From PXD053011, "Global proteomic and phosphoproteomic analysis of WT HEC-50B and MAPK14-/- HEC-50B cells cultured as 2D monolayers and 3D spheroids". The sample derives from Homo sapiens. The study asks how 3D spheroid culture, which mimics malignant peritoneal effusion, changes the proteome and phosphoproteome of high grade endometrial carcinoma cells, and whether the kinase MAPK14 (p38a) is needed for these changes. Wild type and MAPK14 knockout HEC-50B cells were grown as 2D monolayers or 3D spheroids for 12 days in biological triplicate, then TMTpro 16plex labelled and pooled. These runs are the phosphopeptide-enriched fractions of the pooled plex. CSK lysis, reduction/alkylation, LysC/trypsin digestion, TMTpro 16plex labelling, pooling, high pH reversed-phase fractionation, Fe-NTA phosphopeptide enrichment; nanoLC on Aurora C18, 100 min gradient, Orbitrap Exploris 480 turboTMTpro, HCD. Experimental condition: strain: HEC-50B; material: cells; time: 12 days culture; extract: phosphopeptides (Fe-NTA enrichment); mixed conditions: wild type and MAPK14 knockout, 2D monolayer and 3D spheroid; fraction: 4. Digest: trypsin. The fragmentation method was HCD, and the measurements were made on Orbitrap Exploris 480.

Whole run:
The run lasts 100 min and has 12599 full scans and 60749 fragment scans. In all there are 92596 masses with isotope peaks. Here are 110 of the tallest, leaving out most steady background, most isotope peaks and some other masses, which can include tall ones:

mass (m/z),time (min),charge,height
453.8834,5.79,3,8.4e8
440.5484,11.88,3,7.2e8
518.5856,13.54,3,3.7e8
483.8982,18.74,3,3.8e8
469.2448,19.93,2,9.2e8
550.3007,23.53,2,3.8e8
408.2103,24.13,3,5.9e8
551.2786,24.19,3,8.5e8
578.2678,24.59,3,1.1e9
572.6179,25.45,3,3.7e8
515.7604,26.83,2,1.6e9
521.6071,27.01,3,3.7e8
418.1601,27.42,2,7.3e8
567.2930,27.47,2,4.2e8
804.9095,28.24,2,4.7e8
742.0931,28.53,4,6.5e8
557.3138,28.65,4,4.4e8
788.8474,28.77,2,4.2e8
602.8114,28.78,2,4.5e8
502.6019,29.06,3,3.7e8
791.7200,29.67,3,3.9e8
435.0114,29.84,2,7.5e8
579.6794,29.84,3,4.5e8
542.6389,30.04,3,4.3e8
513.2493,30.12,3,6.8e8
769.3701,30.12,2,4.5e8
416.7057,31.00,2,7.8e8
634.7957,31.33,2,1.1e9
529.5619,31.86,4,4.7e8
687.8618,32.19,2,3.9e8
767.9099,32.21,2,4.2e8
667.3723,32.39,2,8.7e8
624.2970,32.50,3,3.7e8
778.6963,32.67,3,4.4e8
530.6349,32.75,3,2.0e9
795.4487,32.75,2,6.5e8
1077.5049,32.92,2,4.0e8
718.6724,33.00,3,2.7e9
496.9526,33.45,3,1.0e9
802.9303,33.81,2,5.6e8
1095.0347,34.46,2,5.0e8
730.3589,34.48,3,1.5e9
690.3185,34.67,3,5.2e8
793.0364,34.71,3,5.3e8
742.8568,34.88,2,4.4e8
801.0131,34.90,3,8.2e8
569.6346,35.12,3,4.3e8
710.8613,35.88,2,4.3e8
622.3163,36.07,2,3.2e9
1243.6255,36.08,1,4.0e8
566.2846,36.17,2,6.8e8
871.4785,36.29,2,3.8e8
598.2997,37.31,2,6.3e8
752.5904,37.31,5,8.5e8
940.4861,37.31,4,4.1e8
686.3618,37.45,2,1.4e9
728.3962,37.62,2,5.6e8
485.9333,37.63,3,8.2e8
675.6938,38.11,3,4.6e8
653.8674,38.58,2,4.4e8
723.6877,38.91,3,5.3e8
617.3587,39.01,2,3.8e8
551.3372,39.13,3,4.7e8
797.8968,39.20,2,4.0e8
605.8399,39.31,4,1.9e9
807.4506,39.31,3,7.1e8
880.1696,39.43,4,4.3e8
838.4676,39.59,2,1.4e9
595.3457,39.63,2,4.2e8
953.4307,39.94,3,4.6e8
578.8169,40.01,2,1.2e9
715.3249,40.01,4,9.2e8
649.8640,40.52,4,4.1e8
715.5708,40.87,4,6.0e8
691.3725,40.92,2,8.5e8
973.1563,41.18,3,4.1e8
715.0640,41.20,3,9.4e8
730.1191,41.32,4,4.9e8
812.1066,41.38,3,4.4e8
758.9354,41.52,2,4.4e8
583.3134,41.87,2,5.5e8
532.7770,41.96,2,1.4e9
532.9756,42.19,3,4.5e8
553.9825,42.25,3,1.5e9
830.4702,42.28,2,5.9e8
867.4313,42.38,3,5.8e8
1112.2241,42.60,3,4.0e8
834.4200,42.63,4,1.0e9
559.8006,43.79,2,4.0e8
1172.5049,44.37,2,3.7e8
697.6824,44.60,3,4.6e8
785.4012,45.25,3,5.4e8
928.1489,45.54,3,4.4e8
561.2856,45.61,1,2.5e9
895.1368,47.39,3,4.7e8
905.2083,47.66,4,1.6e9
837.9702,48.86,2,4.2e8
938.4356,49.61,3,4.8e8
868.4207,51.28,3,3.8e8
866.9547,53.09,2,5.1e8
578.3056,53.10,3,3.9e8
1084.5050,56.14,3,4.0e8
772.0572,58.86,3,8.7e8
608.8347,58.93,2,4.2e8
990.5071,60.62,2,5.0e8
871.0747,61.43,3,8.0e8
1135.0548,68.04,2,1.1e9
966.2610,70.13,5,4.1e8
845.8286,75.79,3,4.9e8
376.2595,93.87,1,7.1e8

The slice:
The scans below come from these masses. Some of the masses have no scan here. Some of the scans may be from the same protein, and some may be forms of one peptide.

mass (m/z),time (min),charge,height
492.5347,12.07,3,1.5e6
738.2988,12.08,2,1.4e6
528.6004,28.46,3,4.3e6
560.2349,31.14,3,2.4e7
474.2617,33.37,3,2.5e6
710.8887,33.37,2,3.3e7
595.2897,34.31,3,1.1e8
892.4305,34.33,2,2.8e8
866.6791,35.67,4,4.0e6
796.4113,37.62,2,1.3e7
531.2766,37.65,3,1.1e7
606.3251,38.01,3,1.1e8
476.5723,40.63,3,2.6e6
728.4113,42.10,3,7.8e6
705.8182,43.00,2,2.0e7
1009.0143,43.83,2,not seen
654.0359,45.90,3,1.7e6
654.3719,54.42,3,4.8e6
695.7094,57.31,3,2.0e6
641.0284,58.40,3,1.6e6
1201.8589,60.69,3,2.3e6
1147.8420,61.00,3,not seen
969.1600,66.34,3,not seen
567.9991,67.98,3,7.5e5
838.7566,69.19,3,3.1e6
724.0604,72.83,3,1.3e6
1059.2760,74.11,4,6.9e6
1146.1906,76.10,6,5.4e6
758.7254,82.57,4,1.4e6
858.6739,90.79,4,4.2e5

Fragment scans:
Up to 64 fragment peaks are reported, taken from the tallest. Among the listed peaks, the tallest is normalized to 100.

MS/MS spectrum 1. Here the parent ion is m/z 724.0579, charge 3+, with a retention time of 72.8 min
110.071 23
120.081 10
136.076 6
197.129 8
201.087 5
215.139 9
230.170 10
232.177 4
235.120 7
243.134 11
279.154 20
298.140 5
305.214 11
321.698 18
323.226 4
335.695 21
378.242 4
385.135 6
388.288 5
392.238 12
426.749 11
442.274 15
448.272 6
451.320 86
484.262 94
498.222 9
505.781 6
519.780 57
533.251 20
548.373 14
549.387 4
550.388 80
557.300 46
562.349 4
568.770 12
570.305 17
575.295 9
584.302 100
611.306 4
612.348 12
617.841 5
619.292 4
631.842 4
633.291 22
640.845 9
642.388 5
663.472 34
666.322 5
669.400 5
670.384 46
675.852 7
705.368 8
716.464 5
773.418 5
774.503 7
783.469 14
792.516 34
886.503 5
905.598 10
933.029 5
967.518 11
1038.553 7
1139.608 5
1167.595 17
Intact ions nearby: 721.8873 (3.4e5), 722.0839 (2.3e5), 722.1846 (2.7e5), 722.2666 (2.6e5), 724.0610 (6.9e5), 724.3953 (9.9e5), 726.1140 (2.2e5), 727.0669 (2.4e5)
Suggested sequence: (tmtpro)-HDIIS(ph)DAEIEIVK(tmtpro)
Chance of being right: 0.99
Also possible: none close
Fragment matches:
- y1 +K(tmtpro), 451.320
- y2 +V, 550.388
- y3 +I, 663.472
- y4 +E, 792.516
- y5 +I, 905.598
- b1 +(tmtpro)-H, 442.274
- b2 +D, 557.300
- b2++, 279.154
- b3 +I, 670.384
- b3++, 335.695
- b4 +I, 783.469
- b4++, 392.238
- b6++ +S(ph)D, 533.251
- b7++ +A, 568.770
- b8++ +E, 633.291
- y4-H2O, 774.503
- b5-H3PO4++, 426.749
- b6-H3PO4, 967.518
- b6-H3PO4++, 484.262
- b7-H3PO4, 1038.553
- b7-H3PO4++, 519.780
- b8-H3PO4, 1167.595
- b8-H3PO4++, 584.302
- b9-H3PO4++, 640.845
- b10-H3PO4++, 705.368
- a3, 642.388
- internal-AE, 201.087
- internal-EI-CO, 215.139
- internal-EI, 243.134
- H immonium, 110.071
- tag ion, 305.214

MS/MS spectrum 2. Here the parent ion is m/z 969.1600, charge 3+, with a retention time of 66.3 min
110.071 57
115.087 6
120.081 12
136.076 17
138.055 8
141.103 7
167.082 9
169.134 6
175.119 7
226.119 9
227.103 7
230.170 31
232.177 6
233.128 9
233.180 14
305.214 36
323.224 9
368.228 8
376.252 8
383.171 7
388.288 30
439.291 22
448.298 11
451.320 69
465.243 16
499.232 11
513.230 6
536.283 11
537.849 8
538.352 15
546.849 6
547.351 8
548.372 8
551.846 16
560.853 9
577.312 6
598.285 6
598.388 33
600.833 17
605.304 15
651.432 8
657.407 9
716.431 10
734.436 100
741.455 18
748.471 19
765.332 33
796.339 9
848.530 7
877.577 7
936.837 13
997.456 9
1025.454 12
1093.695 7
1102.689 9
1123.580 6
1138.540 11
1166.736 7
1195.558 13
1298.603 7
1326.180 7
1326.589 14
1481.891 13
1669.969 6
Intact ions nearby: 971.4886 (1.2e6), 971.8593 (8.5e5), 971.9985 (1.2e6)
Suggested sequence: (tmtpro)-C(cam)AS(ph)C(cam)PYLGMPAFK(tmtpro)PGEK(tmtpro)
Chance of being right: 0.99
Also possible: none close
Fragment matches:
- y1 +K(tmtpro), 451.320
- y4 +PGE, 734.436
- y5 +K(tmtpro), 1166.736
- y6++ +F, 657.407
- y8 +PA, 1481.891
- y8++, 741.455
- y10 +GM, 1669.969
- b1 +(tmtpro)-C(cam), 465.243
- b2 +A, 536.283
- y4-H2O, 716.431
- b3-H3PO4, 605.304
- b4-H3PO4, 765.332
- b6-H3PO4, 1025.454
- b7-H3PO4, 1138.540
- b8-H3PO4, 1195.558
- b9-H3PO4, 1326.589
- internal-PAFK(tmtpro), 748.471
- F immonium, 120.081
- Y immonium, 136.076
- tag ion, 305.214

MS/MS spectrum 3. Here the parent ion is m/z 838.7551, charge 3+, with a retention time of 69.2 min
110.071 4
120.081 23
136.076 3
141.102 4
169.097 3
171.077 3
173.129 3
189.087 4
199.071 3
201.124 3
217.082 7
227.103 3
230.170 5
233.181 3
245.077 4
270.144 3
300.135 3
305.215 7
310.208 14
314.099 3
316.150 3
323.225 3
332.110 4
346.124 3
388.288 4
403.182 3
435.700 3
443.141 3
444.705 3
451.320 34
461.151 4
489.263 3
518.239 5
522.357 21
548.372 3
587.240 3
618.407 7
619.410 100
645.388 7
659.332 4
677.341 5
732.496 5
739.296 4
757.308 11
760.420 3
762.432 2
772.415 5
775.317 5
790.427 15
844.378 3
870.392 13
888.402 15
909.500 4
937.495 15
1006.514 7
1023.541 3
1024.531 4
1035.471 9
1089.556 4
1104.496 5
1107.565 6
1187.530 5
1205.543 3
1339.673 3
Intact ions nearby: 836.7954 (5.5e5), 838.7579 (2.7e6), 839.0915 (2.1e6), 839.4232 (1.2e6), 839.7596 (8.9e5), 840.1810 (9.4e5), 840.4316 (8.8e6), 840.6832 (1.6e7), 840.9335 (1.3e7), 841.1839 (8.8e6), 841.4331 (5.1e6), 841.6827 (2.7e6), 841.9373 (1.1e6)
Suggested sequence: (tmtpro)-S(ph)DSTLFSTVDTDEIPAK(tmtpro)
Chance of being right: 0.90
Also possible: (tmtpro)-SDS(ph)TLFSTVDTDEIPAK(tmtpro) (prob. 0.05)
Fragment matches for the leading candidate:
- y1 +K(tmtpro), 451.320
- y2 +A, 522.357
- y3 +P, 619.410
- y3++, 310.208
- y4 +I, 732.496
- b2 +(tmtpro)-S(ph)D, 587.240
- b4 +ST, 775.317
- b5 +L, 888.402
- b6 +F, 1035.471
- b2-H3PO4, 489.263
- b4-H3PO4, 677.341
- b4-H2O, 757.308
- b5-H3PO4, 790.427
- b5-H2O, 870.392
- b6-H3PO4, 937.495
- b7-H3PO4, 1024.531
- b7-H2O, 1104.496
- b8-H2O, 1205.543
- b10-H3PO4, 1339.673
- internal-PA-CO, 141.102
- internal-PA, 169.097
- internal-ST-H2O, 171.077
- internal-TV-CO, 173.129
- internal-ST, 189.087
- internal-DT-H2O, 199.071
- internal-TV, 201.124
- internal-DT, 217.082
- internal-DE, 245.077
- internal-DTD-H2O, 314.099
- internal-TVD, 316.150
- internal-DTD, 332.110
- internal-TDE, 346.124
- internal-STVD, 403.182
- internal-DTDE, 461.151
- F immonium, 120.081
- tag ion, 305.215

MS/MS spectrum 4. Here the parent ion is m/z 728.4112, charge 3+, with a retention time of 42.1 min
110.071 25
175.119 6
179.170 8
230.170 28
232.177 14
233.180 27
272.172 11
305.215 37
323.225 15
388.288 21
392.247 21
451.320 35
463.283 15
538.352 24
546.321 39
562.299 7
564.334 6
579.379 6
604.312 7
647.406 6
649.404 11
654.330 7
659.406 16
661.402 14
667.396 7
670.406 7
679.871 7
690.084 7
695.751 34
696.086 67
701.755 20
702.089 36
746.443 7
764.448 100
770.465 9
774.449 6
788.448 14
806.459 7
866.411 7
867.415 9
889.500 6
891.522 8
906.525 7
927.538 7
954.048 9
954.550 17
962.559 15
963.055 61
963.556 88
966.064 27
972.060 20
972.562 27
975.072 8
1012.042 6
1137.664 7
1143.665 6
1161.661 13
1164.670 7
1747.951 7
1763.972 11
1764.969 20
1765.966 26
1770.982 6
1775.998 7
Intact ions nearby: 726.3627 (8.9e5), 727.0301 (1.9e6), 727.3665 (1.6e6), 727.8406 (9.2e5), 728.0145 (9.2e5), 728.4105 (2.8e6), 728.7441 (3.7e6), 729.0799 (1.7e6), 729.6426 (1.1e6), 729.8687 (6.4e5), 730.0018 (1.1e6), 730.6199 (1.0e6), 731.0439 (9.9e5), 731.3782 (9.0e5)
Suggested sequence: (tmtpro)-SAT(ph)LETK(tmtpro)PESK(tmtpro)
Chance of being right: 0.95
Also possible: none close
Fragment matches:
- y1 +K(tmtpro), 451.320
- y2 +S, 538.352
- y3 +E, 667.396
- y4 +P, 764.448
- y6++ +TK(tmtpro), 649.404
- y8++ +LE, 770.465
- b1 +(tmtpro)-S, 392.247
- b2 +A, 463.283
- y4-H2O, 746.443
- b3-H3PO4, 546.321
- b4-H3PO4, 659.406
- b5-H3PO4, 788.448
- b6-H3PO4, 889.500
- b7-H3PO4++, 661.402
- b9-H3PO4++, 774.449
- p-H3PO4+++, 695.751
- tag ion, 305.215
- p-H3PO4+++ isotope, 696.086

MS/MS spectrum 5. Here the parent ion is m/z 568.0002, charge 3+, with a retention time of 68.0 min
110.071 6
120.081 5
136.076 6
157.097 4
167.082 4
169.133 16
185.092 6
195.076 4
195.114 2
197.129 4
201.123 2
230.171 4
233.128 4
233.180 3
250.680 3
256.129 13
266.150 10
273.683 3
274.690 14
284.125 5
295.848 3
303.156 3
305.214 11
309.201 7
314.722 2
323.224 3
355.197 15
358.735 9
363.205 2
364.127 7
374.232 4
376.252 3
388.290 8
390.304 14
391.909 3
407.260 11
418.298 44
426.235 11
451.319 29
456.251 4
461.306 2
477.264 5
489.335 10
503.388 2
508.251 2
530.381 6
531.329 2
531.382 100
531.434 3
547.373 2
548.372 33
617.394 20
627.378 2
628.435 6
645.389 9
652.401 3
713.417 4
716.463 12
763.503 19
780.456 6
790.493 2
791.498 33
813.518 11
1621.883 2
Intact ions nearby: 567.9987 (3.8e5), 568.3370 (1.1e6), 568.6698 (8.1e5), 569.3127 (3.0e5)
Suggested sequence: (tmtpro)-ILPYPVS(ph)PK(tmtpro)
Chance of being right: 0.99
Also possible: none close
Fragment matches:
- y1 +K(tmtpro), 451.319
- y2 +P, 548.372
- y2++, 274.690
- y5++ +PVS(ph), 456.251
- b1 +(tmtpro)-I, 418.298
- b2 +L, 531.382
- b3 +P, 628.435
- b4 +Y, 791.498
- y3-H3PO4, 617.394
- y3-H3PO4++, 309.201
- y4-H3PO4, 716.463
- y4-H3PO4++, 358.735
- y5-H3PO4, 813.518
- y5-H3PO4++, 407.260
- a1, 390.304
- a2, 503.388
- a4, 763.503
- internal-PV-CO, 169.133
- internal-PV, 197.129
- internal-PVS(ph), 364.127
- Y immonium, 136.076
- tag ion, 305.214

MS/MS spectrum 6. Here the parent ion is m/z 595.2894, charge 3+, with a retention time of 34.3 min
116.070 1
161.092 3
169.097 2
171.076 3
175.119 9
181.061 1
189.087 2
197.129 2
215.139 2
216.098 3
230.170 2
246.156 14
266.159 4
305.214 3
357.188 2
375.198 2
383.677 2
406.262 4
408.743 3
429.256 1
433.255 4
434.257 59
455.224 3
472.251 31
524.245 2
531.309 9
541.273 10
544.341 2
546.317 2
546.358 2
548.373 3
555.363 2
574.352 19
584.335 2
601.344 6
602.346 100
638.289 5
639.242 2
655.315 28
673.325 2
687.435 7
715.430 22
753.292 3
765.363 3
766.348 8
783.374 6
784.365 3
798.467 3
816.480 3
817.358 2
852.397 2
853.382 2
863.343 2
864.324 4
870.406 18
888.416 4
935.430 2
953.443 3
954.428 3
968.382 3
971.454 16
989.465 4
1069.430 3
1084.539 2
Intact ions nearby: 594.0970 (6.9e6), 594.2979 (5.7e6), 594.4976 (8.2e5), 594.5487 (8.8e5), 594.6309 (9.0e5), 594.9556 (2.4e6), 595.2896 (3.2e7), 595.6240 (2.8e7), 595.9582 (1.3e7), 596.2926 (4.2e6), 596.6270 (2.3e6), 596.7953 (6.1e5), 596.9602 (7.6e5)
Suggested sequence: (tmtpro)-EPAITSQNS(ph)PEAR
Chance of being right: 0.99
Also possible: none close
Fragment matches:
- y1 +R, 175.119
- y2 +A, 246.156
- y3 +E, 375.198
- y4 +P, 472.251
- y6 +NS(ph), 753.292
- y8 +SQ, 968.382
- y9 +T, 1069.430
- b1 +(tmtpro)-E, 434.257
- b2 +P, 531.309
- b3 +A, 602.346
- b4 +I, 715.430
- b5 +T, 816.480
- y3-H2O, 357.188
- y4-NH3, 455.224
- y5-H3PO4, 541.273
- y6-H3PO4, 655.315
- y7-H3PO4, 783.374
- y7-H2O, 863.343
- y7-NH3, 864.324
- y8-H3PO4, 870.406
- y9-H3PO4, 971.454
- y10-H3PO4, 1084.539
- b3-H2O, 584.335
- b5-H2O, 798.467
- a1, 406.262
- a3, 574.352
- a4, 687.435
- internal-TS-CO, 161.092
- internal-PA, 169.097
- internal-TS-H2O, 171.076
- internal-TS, 189.087
- internal-IT-H2O, 197.129
- internal-IT, 215.139
- internal-SQ, 216.098
- tag ion, 305.214

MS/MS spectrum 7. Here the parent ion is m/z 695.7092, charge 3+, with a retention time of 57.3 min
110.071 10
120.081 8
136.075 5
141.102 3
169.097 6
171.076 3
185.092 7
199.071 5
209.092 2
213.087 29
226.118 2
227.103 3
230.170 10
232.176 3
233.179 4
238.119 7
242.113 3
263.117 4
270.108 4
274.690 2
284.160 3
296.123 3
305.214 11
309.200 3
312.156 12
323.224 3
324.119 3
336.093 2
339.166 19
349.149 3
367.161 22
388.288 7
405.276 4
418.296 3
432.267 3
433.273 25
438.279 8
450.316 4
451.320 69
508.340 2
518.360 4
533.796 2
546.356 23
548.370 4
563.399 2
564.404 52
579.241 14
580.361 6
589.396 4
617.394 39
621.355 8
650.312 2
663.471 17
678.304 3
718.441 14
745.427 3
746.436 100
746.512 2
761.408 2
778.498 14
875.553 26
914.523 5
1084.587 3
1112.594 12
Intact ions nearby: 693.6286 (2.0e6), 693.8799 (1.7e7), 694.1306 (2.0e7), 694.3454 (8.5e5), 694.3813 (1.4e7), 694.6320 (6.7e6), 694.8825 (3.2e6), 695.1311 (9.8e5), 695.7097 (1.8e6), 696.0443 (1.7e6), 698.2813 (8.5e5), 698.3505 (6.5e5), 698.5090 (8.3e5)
Suggested sequence: (tmtpro)-QLAEPAS(ph)EPDVLK(tmtpro)
Chance of being right: 0.99
Also possible: none close
Fragment matches:
- y1 +K(tmtpro), 451.320
- y2 +L, 564.404
- y3 +V, 663.471
- y4 +D, 778.498
- y5 +P, 875.553
- y5++, 438.279
- b1 +(tmtpro)-Q, 433.273
- b2 +L, 546.356
- b3 +A, 617.394
- b4 +E, 746.436
- b6 +PA, 914.523
- y9-H3PO4++, 621.355
- b8-H3PO4, 1112.594
- a1, 405.276
- a2, 518.360
- a3, 589.396
- a4, 718.441
- internal-PA-CO, 141.102
- internal-PA, 169.097
- internal-PD-CO, 185.092
- internal-EP-H2O, 209.092
- internal-PD, 213.087
- internal-EP, 227.103
- internal-PDV, 312.156
- internal-PAS(ph), 336.093
- tag ion, 305.214

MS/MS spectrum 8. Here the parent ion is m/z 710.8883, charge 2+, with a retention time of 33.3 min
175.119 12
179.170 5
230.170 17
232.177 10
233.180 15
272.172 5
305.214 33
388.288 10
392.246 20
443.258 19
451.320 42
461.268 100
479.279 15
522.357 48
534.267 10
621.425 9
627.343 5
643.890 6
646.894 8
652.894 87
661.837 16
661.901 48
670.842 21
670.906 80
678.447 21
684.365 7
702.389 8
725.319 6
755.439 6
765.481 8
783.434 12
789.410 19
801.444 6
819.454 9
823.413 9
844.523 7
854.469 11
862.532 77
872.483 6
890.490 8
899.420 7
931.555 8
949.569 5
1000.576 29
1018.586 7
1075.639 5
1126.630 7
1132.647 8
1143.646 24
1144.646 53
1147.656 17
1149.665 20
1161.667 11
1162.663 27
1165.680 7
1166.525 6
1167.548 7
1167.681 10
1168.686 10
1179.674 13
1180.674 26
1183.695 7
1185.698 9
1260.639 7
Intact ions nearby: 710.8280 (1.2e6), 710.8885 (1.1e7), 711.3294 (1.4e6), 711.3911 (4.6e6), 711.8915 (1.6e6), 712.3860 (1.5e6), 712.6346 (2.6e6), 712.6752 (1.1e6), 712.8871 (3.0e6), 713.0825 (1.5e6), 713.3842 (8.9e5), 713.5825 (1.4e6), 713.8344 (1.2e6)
Suggested sequence: (tmtpro)-SS(ph)PSGVAK(tmtpro)
Chance of being right: 0.98
Also possible: none close
Fragment matches:
- y1 +K(tmtpro), 451.320
- y2 +A, 522.357
- y3 +V, 621.425
- y4 +G, 678.447
- y5 +S, 765.481
- y6 +P, 862.532
- b1 +(tmtpro)-S, 392.246
- b6, 899.420
- y6-H2O, 844.523
- y7-H3PO4, 931.555
- b2-H3PO4, 461.268
- b4-H2O, 725.319
- b6-H3PO4, 801.444
- b7-H3PO4, 872.483
- p-H3PO4++, 661.901
- tag ion, 305.214

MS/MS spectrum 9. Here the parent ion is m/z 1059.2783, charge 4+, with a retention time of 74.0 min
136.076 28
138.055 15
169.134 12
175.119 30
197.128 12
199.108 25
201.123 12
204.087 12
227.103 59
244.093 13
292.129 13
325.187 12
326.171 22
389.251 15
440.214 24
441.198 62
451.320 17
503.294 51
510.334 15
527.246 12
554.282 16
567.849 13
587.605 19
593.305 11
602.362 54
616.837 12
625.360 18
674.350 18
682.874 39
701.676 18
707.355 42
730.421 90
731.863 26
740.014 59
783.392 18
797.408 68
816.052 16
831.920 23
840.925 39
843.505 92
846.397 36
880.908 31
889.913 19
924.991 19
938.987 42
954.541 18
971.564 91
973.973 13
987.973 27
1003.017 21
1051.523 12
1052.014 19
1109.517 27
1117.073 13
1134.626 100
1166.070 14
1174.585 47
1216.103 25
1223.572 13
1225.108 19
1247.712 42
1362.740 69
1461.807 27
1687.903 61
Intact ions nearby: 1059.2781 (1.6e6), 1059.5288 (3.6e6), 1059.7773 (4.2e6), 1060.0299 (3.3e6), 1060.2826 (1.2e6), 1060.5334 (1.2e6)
Suggested sequence: (tmtpro)-RK(tmtpro)GS(ph)DDDGGDSPVQDIDTPEVDLYQLQVNTLR
Chance of being right: 0.99
Also possible: none close
Fragment matches:
- y1 +R, 175.119
- y3 +TL, 389.251
- y4 +N, 503.294
- y5 +V, 602.362
- y6 +Q, 730.421
- y7 +L, 843.505
- y8 +Q, 971.564
- y9 +Y, 1134.626
- y10 +L, 1247.712
- y11 +D, 1362.740
- y12 +V, 1461.807
- y14 +PE, 1687.903
- b5++, 616.837
- b6++ +D, 674.350
- b7++ +D, 731.863
- b10++ +GGD, 846.397
- b11++ +S, 889.913
- b13++ +PV, 987.973
- b14+++ +Q, 701.676
- b15++ +D, 1109.517
- b15+++, 740.014
- b16++ +I, 1166.070
- b17++ +D, 1223.572
- b17+++, 816.052
- y8-NH3, 954.541
- b4-H3PO4++, 510.334
- b5-H3PO4++, 567.849
- b6-H3PO4++, 625.360
- b7-H3PO4++, 682.874
- b10-H3PO4++, 797.408
- b11-H3PO4++, 840.925
- b11-H2O++, 880.908
- b13-H3PO4++, 938.987
- b14-H3PO4++, 1003.017
- b16-H3PO4++, 1117.073
- b17-H3PO4++, 1174.585
- b18-H3PO4++, 1225.108
- internal-PV-CO, 169.134
- internal-PV, 197.128
- internal-TP, 199.108
- internal-PE, 227.103
- internal-QD, 244.093
- internal-YQ, 292.129
- internal-PVQ, 325.187
- internal-PEV, 326.171
- internal-PVQD, 440.214
- internal-PEVD, 441.198
- internal-PEVDL, 554.282
- Y immonium, 136.076

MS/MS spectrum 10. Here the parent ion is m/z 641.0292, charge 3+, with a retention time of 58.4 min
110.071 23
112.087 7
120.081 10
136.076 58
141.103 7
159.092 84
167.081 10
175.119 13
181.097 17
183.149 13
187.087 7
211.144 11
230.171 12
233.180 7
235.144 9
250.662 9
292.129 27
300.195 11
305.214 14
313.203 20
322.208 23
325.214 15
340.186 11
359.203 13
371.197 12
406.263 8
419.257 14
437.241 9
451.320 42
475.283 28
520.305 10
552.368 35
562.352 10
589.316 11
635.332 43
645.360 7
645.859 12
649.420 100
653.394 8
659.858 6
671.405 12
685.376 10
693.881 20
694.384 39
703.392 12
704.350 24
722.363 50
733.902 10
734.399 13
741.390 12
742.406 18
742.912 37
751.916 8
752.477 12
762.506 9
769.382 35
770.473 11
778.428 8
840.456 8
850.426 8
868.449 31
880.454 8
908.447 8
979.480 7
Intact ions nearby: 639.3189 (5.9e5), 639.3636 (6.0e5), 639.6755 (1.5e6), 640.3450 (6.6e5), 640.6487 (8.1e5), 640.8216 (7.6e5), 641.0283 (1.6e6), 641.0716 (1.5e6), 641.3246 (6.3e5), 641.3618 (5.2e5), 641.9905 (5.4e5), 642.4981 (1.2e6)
Suggested sequence: (tmtpro)-TS(ph)PVVYQLPTK(tmtpro)
Chance of being right: 0.99
Also possible: none close
Fragment matches:
- y1 +K(tmtpro), 451.320
- y2 +T, 552.368
- y3 +P, 649.420
- y3++, 325.214
- y4 +L, 762.506
- b1 +(tmtpro)-T, 406.263
- b4 +S(ph)PV, 769.382
- b5 +V, 868.449
- b2-H3PO4, 475.283
- b4-H3PO4, 671.405
- b5-H3PO4, 770.473
- a4, 741.390
- a5, 840.456
- Y immonium, 136.076
- tag ion, 305.214

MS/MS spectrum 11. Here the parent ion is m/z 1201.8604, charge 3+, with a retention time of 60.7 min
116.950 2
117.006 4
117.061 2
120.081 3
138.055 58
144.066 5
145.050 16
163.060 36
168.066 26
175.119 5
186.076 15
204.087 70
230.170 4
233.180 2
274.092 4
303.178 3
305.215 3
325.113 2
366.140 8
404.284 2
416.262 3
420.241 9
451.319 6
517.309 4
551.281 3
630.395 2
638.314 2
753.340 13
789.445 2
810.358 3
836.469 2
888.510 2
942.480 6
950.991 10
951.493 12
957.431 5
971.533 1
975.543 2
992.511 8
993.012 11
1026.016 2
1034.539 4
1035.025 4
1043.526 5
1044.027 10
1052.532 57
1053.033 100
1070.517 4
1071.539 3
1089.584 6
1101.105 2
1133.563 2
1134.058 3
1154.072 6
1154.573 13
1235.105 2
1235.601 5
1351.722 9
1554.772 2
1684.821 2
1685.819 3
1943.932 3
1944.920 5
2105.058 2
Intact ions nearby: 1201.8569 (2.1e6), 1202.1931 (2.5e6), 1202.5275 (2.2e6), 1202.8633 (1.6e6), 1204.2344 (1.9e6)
Suggested sequence: (tmtpro)-DMSDGFISNLTIQR plus an N-glycan near 1703 Da; its composition is open
Chance of being right: 0.90
Also possible: none close
Fragment matches:
- y1 +R, 175.119
- y2 +Q, 303.178
- y3 +I, 416.262
- y4 +T, 517.309
- y5 +L, 630.395
- b1 +(tmtpro)-D, 420.241
- b2 +M, 551.281
- b3 +S, 638.314
- b4 +D, 753.340
- b5 +G, 810.358
- b6 +F, 957.431
- b7 +I, 1070.517
- HexNAc fragment, 138.055
- HexNAc fragment, 144.066
- HexNAc-2H2O, 168.066
- HexNAc-H2O, 186.076
- HexNAc, 204.087
- HexHexNAc, 366.140
- Y0++, 950.991
- Y1++, 1052.532
- Y2++, 1154.072
- Y3++, 1235.105
- F immonium, 120.081
- tag ion, 305.215
- Y0++ isotope, 951.493
- Y1++ isotope, 1053.033
- Y2++ isotope, 1154.573

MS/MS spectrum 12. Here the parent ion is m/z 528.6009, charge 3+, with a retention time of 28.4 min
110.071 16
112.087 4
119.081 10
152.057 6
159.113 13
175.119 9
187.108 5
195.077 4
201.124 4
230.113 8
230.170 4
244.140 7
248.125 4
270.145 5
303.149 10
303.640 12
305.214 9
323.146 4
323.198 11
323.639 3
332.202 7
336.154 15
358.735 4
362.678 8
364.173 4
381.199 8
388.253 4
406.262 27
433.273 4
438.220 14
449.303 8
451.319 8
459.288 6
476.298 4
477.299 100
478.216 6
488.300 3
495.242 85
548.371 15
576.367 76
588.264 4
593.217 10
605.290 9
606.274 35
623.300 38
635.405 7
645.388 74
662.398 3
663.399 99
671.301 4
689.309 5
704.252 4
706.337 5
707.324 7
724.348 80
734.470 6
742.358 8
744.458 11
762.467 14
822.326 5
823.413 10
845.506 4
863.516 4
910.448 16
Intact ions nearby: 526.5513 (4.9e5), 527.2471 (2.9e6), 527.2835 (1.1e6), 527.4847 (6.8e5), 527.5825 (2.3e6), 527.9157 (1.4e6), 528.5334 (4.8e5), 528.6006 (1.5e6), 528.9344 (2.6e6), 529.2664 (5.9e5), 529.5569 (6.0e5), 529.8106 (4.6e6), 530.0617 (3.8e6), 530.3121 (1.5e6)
Suggested sequence: (tmtpro)-TAVSVTQGGHS(ph)R
Chance of being right: 0.99
Also possible: none close
Fragment matches:
- y1 +R, 175.119
- y5, 593.217
- y7 +TQ, 822.326
- b1 +(tmtpro)-T, 406.262
- b2 +A, 477.299
- b3 +V, 576.367
- b4 +S, 663.399
- b5 +V, 762.467
- b6 +T, 863.516
- y2-H3PO4, 244.140
- y3-H3PO4, 381.199
- y4-H3PO4, 438.220
- y5-H3PO4, 495.242
- y5-H3PO4++, 248.125
- y6-H3PO4, 623.300
- y6-NH3, 704.252
- y7-H3PO4, 724.348
- y7-H3PO4++, 362.678
- y8-H3PO4, 823.413
- y9-H3PO4, 910.448
- b2-H2O, 459.288
- b4-H2O, 645.388
- b5-H2O, 744.458
- b6-H2O, 845.506
- a2, 449.303
- a3, 548.371
- a4, 635.405
- a5, 734.470
- internal-VS-CO, 159.113
- internal-VS, 187.108
- internal-VT, 201.124
- internal-TQ, 230.113
- H immonium, 110.071
- R-NH3 immonium, 112.087
- tag ion, 305.214

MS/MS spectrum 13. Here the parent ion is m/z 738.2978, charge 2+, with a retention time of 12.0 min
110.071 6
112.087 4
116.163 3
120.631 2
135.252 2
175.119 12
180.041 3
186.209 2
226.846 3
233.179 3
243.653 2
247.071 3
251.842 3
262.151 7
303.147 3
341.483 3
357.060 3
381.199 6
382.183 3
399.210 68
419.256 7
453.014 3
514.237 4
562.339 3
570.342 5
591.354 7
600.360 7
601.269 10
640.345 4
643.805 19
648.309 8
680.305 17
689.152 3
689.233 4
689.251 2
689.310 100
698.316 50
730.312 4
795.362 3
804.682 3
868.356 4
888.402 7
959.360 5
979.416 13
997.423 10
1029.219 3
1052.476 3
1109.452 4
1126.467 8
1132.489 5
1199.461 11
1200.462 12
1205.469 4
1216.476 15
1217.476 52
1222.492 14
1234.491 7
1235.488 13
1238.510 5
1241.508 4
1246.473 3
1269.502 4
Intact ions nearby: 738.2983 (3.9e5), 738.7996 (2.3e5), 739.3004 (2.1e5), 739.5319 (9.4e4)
Suggested sequence: (tmtpro)-NC(cam)S(ph)ESDHSR
Chance of being right: 0.98
Also possible: none close
Fragment matches:
- y1 +R, 175.119
- y2 +S, 262.151
- y3 +H, 399.210
- y4 +D, 514.237
- y5 +S, 601.269
- y6 +E, 730.312
- b1 +(tmtpro)-N, 419.256
- y3-H2O, 381.199
- y3-NH3, 382.183
- y8-H3PO4, 959.360
- b3-H3PO4, 648.309
- b6-H3PO4, 979.416
- p-H3PO4++, 689.310
- H immonium, 110.071
- R-NH3 immonium, 112.087

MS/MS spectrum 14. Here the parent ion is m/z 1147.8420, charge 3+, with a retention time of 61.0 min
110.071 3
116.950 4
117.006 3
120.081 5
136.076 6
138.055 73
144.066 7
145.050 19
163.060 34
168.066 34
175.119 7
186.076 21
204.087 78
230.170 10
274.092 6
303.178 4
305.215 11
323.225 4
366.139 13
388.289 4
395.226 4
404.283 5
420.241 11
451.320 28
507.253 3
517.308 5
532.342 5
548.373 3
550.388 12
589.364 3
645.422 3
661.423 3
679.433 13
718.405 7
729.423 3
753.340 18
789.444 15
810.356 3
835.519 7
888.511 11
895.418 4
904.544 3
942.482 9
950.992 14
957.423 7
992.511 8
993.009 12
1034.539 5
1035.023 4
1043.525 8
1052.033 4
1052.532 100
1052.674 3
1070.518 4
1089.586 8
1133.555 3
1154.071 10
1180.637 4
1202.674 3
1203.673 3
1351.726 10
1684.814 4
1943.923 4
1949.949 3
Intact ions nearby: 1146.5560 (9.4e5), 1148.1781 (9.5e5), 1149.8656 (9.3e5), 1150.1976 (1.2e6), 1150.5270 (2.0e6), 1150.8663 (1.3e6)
Suggested sequence: (tmtpro)-DMSDGFISN(HexNAc2Hex7)LTIQR
Chance of being right: 0.90
Also possible: none close
Fragment matches:
- y1 +R, 175.119
- y2 +Q, 303.178
- y4 +TI, 517.308
- b1 +(tmtpro)-D, 420.241
- b4 +MSD, 753.340
- b5 +G, 810.356
- b6 +F, 957.423
- b7 +I, 1070.518
- HexNAc fragment, 138.055
- HexNAc fragment, 144.066
- HexNAc-2H2O, 168.066
- HexNAc-H2O, 186.076
- HexNAc, 204.087
- HexHexNAc, 366.139
- Y0++, 950.992
- Y1++, 1052.532
- Y2++, 1154.071
- F immonium, 120.081
- tag ion, 305.215

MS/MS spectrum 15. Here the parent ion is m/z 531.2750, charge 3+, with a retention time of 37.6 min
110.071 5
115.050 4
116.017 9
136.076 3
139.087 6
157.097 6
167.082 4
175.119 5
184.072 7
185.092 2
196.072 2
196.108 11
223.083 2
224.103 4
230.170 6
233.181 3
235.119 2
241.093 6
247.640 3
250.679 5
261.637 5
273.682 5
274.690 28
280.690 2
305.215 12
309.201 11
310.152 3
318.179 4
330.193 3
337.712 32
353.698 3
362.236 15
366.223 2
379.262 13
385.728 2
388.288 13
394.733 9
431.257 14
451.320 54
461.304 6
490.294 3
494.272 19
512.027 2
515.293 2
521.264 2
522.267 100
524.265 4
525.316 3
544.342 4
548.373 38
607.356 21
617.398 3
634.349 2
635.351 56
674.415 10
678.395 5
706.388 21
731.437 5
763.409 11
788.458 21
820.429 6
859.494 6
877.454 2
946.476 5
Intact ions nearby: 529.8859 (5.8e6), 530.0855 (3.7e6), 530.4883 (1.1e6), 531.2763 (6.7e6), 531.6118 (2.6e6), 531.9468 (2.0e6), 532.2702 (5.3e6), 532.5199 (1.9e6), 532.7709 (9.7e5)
Suggested sequence: (tmtpro)-GC(cam)LAGGGS(ph)PK(tmtpro)
Chance of being right: 0.99
Also possible: none close
Fragment matches:
- y1 +K(tmtpro), 451.320
- y2 +P, 548.373
- y2++, 274.690
- b1 +(tmtpro)-G, 362.236
- b2 +C(cam), 522.267
- b3 +L, 635.351
- b4 +A, 706.388
- b5 +G, 763.409
- b6 +G, 820.429
- b7 +G, 877.454
- y3-H3PO4, 617.398
- y3-H3PO4++, 309.201
- y4-H3PO4, 674.415
- y4-H3PO4++, 337.712
- y5-H3PO4, 731.437
- y5-H3PO4++, 366.223
- y6-H3PO4, 788.458
- y6-H3PO4++, 394.733
- y7-H3PO4, 859.494
- b8-H3PO4, 946.476
- a2, 494.272
- a3, 607.356
- a4, 678.395
- internal-GG, 115.050
- tag ion, 305.215

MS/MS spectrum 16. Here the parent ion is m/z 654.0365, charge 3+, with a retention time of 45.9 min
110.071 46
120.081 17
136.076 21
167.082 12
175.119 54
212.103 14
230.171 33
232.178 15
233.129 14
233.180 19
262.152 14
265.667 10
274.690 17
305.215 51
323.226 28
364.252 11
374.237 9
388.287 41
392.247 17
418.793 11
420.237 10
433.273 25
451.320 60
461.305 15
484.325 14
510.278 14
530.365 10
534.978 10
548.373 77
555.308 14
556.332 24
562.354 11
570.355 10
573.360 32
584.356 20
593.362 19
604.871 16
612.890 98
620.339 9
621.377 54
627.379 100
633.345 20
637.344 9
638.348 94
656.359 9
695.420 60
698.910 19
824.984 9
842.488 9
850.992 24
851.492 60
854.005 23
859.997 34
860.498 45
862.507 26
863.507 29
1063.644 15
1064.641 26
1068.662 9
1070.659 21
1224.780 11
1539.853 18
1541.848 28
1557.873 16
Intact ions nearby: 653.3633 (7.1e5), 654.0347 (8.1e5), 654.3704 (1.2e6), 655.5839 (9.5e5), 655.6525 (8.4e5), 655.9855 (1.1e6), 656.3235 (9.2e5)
Suggested sequence: (tmtpro)-SYT(ph)PK(tmtpro)PNPVIR
Chance of being right: 0.99
Also possible: none close
Fragment matches:
- y1 +R, 175.119
- y4 +PVI, 484.325
- y6 +PN, 695.420
- y8 +PK(tmtpro), 1224.780
- y8++, 612.890
- b1 +(tmtpro)-S, 392.247
- b2 +Y, 555.308
- b5++ +T(ph)PK(tmtpro), 633.345
- b3-H3PO4, 638.348
- b5-H3PO4++, 584.356
- a1, 364.252
- p-H3PO4+++, 621.377
- Y immonium, 136.076
- tag ion, 305.215

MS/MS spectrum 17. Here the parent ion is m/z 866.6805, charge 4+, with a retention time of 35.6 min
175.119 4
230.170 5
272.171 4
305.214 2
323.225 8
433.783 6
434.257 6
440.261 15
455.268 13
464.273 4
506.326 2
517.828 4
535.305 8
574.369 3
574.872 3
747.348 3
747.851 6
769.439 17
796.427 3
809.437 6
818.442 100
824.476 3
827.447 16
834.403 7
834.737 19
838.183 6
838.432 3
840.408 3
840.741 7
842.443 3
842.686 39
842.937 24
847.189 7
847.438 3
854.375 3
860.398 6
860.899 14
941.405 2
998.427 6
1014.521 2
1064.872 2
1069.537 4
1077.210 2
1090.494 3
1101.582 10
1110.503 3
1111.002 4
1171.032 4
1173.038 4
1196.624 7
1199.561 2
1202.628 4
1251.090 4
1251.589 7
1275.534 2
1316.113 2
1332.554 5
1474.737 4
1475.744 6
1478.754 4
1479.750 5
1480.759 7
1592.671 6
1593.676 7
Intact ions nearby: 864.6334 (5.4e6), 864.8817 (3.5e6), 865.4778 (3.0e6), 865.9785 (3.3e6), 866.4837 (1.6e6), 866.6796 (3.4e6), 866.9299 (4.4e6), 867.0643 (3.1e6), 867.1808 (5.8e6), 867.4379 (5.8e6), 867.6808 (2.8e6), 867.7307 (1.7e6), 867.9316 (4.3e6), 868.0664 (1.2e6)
Suggested sequence: (tmtpro)-K(tmtpro)EPAITSQNS(ph)PEAREESTSSGNVSNR
Chance of being right: 0.40
Also possible: (tmtpro)-K(tmtpro)EPAITS(ph)QNSPEAREESTSSGNVSNR (prob. 0.10); (tmtpro)-K(tmtpro)EPAIT(ph)SQNSPEAREESTSSGNVSNR (prob. 0.10)
Fragment matches for the leading candidate:
- y1 +R, 175.119
- y14++, 747.348
- y16++ +PE, 860.398
- b2++ +(tmtpro)-K(tmtpro)E, 433.783
- b4++ +PA, 517.828
- b5++ +I, 574.369
- tag ion, 305.214
- b5++ isotope, 574.872

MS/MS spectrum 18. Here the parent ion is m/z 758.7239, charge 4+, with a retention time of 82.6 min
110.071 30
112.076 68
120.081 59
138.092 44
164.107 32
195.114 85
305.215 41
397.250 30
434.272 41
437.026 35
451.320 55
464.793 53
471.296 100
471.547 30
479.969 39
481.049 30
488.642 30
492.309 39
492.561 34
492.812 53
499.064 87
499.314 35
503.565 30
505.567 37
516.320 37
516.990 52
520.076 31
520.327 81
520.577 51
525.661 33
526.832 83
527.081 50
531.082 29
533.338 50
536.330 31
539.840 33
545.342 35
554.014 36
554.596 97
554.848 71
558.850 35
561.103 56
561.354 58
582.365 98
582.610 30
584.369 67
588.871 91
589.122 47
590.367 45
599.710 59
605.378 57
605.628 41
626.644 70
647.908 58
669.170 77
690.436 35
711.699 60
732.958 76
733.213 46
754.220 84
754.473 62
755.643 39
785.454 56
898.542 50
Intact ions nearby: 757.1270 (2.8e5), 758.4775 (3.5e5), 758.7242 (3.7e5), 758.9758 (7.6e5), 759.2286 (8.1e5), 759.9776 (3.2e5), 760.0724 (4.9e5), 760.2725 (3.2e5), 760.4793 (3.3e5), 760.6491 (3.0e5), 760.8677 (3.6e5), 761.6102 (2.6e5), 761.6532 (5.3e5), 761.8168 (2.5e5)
Suggested sequence: not identified

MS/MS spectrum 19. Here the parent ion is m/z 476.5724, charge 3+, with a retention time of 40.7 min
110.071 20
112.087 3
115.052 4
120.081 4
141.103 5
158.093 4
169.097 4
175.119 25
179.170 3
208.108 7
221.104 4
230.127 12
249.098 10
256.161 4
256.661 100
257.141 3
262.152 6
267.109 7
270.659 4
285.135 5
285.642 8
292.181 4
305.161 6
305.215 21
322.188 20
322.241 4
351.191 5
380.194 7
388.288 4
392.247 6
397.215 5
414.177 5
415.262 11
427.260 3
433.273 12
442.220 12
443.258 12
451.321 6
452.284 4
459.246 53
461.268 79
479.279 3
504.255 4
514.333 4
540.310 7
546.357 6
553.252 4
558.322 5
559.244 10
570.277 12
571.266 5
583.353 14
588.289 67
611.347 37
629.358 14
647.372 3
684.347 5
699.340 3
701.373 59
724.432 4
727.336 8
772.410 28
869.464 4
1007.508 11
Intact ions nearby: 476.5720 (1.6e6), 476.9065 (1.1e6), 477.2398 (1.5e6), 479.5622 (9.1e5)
Suggested sequence: (tmtpro)-SS(ph)PAGRDPTR
Chance of being right: 0.45
Also possible: none close
Fragment matches:
- y1 +R, 175.119
- y6, 701.373
- y6++, 351.191
- y7 +A, 772.410
- y8 +P, 869.464
- b1 +(tmtpro)-S, 392.247
- b2 +S(ph), 559.244
- b4 +PA, 727.336
- y1-NH3, 158.093
- y6-NH3, 684.347
- b2-H3PO4, 461.268
- b3-H3PO4, 558.322
- b4-H3PO4, 629.358
- a4, 699.340
- R-NH3 immonium, 112.087
- tag ion, 305.215

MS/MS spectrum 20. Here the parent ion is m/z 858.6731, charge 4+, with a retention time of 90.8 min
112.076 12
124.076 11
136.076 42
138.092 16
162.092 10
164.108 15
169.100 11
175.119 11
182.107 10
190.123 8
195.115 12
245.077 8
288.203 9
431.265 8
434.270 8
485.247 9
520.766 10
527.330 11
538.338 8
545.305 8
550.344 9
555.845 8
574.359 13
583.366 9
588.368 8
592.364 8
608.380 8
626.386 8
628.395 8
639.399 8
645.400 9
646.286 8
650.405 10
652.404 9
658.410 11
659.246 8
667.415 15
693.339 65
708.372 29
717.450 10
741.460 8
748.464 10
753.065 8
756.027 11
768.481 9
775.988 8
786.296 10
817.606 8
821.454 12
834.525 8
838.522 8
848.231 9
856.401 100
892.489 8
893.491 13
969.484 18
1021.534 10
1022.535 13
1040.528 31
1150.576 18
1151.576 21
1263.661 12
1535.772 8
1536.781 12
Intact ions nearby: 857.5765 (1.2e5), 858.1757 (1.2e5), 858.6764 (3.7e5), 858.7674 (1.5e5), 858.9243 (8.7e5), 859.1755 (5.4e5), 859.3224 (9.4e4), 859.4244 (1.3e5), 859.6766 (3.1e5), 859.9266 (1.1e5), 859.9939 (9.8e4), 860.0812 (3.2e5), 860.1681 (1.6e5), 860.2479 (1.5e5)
Suggested sequence: (tmtpro)-TGDDYIAIGADEEELGSQIEEAIYQEIR
Chance of being right: 0.99
Also possible: none close
Fragment matches:
- y1 +R, 175.119
- y2 +I, 288.203
- y4 +QE, 545.305
- y5 +Y, 708.372
- y6 +I, 821.454
- y7 +A, 892.489
- y8 +E, 1021.534
- y9 +E, 1150.576
- y10 +I, 1263.661
- y13 +GSQ, 1535.772
- b4, 693.339
- b5 +Y, 856.401
- b6 +I, 969.484
- b7 +A, 1040.528
- internal-DE, 245.077
- Y immonium, 136.076
- y9 isotope, 1151.576
- y13 isotope, 1536.781

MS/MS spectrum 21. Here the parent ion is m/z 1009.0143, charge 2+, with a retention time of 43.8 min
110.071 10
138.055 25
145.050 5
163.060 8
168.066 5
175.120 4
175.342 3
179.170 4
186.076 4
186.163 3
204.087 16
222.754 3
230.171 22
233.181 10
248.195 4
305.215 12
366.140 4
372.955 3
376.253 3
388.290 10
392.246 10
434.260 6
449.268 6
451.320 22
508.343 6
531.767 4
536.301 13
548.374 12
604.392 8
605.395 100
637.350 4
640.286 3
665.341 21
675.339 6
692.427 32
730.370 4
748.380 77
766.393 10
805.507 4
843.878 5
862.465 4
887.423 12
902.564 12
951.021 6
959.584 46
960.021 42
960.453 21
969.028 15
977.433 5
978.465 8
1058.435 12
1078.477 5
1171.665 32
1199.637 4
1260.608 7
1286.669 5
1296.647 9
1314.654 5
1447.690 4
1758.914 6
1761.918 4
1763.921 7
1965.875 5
Suggested sequence: (tmtpro)-SGSET(ph)PDGPLSPGK(tmtpro)
Chance of being right: 0.99
Also possible: none close
Fragment matches:
- y1 +K(tmtpro), 451.320
- y2 +G, 508.343
- y3 +P, 605.395
- y4 +S, 692.427
- y5 +L, 805.507
- y6 +P, 902.564
- y7 +G, 959.584
- y9 +PD, 1171.665
- b1 +(tmtpro)-S, 392.246
- b2 +G, 449.268
- b3 +S, 536.301
- b4 +E, 665.341
- b7 +T(ph)PD, 1058.435
- b5-H3PO4, 748.380
- b7-H3PO4, 960.453
- b11-H3PO4, 1314.654
- a4, 637.350
- p-H3PO4++, 960.021
- tag ion, 305.215

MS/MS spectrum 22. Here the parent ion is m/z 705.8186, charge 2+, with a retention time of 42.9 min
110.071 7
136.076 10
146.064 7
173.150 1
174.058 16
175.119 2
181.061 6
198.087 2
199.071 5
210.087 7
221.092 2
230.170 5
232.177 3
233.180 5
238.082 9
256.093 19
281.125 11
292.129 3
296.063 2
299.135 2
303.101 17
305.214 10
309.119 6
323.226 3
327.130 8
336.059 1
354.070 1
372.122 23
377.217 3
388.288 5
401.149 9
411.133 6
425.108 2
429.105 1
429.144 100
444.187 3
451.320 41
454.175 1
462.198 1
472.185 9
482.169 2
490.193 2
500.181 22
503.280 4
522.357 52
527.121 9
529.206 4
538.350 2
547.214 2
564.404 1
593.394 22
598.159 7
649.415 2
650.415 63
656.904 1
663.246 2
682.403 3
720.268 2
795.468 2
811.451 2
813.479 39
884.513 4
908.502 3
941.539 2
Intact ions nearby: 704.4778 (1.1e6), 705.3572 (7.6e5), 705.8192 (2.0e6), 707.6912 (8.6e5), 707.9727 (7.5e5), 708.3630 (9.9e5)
Suggested sequence: (ac)-MES(ph)GAYGAAK(tmtpro)
Chance of being right: 0.99
Also possible: none close
Fragment matches:
- y1 +K(tmtpro), 451.320
- y2 +A, 522.357
- y3 +A, 593.394
- y4 +G, 650.415
- y5 +Y, 813.479
- y6 +A, 884.513
- y7 +G, 941.539
- b1 +(ac)-M, 174.058
- b2 +E, 303.101
- b4 +S(ph)G, 527.121
- b5 +A, 598.159
- b3-H3PO4, 372.122
- b4-H3PO4, 429.144
- b5-H3PO4, 500.181
- b6-H3PO4, 663.246
- b7-H3PO4, 720.268
- a1, 146.064
- internal-YG, 221.092
- internal-GAY, 292.129
- internal-S(ph)GA, 296.063
- internal-ES(ph)G-H2O, 336.059
- internal-ES(ph)G, 354.070
- internal-ES(ph)GA, 425.108
- Y immonium, 136.076
- tag ion, 305.214

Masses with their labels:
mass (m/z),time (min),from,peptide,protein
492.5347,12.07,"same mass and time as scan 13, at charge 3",(tmtpro)-NC(cam)S(ph)ESDHSR,IFNGR1
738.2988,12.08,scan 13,(tmtpro)-NC(cam)S(ph)ESDHSR,IFNGR1
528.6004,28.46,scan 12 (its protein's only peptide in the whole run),(tmtpro)-TAVSVTQGGHS(ph)R,PBX2 (rests on one peptide)
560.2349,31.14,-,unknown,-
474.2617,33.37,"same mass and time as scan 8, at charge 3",(tmtpro)-SS(ph)PSGVAK(tmtpro),MGA
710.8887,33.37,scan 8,(tmtpro)-SS(ph)PSGVAK(tmtpro),MGA
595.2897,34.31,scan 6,(tmtpro)-EPAITSQNS(ph)PEAR,TCEA1
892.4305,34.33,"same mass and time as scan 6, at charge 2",(tmtpro)-EPAITSQNS(ph)PEAR,TCEA1
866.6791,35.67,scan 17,(tmtpro)-K(tmtpro)EPAITSQNS(ph)PEAREESTSSGNVSNR (only a guess),"TCEA1, if the peptide is right"
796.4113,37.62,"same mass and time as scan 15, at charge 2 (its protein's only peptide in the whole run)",(tmtpro)-GC(cam)LAGGGS(ph)PK(tmtpro),CARD9 (rests on one peptide)
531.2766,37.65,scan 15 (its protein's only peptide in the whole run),(tmtpro)-GC(cam)LAGGGS(ph)PK(tmtpro),CARD9 (rests on one peptide)
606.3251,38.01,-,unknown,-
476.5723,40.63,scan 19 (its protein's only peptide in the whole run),(tmtpro)-SS(ph)PAGRDPTR (only a guess),"LDLRAD2, if the peptide is right (rests on one peptide)"
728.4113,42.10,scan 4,(tmtpro)-SAT(ph)LETK(tmtpro)PESK(tmtpro),IFNGR1
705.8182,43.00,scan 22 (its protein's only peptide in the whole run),(ac)-MES(ph)GAYGAAK(tmtpro),SYNGR2 (rests on one peptide)
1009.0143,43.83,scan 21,(tmtpro)-SGSET(ph)PDGPLSPGK(tmtpro),MGA
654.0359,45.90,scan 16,(tmtpro)-SYT(ph)PK(tmtpro)PNPVIR,MGA
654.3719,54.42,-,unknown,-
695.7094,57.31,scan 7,(tmtpro)-QLAEPAS(ph)EPDVLK(tmtpro),MGA
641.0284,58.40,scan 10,(tmtpro)-TS(ph)PVVYQLPTK(tmtpro),MGA
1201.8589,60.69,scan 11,(tmtpro)-DMSDGFISNLTIQR carrying about 1703 Da of N-glycan of unsettled composition,P4HA1
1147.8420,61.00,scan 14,(tmtpro)-DMSDGFISN(HexNAc2Hex7)LTIQR,P4HA1
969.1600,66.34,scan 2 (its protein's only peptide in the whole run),(tmtpro)-C(cam)AS(ph)C(cam)PYLGMPAFK(tmtpro)PGEK(tmtpro),CIAPIN1 (rests on one peptide)
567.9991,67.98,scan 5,(tmtpro)-ILPYPVS(ph)PK(tmtpro),MGA
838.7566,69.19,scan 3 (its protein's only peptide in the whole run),(tmtpro)-S(ph)DSTLFSTVDTDEIPAK(tmtpro) (site uncertain),SENP2 (rests on one peptide)
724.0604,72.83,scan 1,(tmtpro)-HDIIS(ph)DAEIEIVK(tmtpro),P4HA1
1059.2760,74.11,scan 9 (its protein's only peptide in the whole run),(tmtpro)-RK(tmtpro)GS(ph)DDDGGDSPVQDIDTPEVDLYQLQVNTLR,SAP30 (rests on one peptide)
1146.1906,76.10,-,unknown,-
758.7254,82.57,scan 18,unknown,-
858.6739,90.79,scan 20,(tmtpro)-TGDDYIAIGADEEELGSQIEEAIYQEIR,TCEA1

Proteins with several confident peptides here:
- Scans 1, 11 and 14: 2 peptides of Prolyl 4-hydroxylase subunit alpha-1 (P4HA1, P13674). These scans cover residues 105-118 and 341-353 of its 534 residues.
- Scans 4 and 13: 2 peptides of Interferon gamma receptor 1 (IFNGR1, P15260). These scans cover residues 293-303 and 401-409 of its 489 residues.
- Scans 5, 7, 8, 10, 16 and 21: 6 peptides of MAX gene-associated protein (MGA, Q8IWI9). These scans cover residues 448-455, 850-860, 918-926, 1211-1221, 1412-1425 and 2915-2927 of its 3065 residues.
- Scans 6 and 20: 2 peptides of Transcription elongation factor A protein 1 (TCEA1, P23193). These scans cover residues 92-104 and 154-181 of its 301 residues. Scan 17 may belong here too.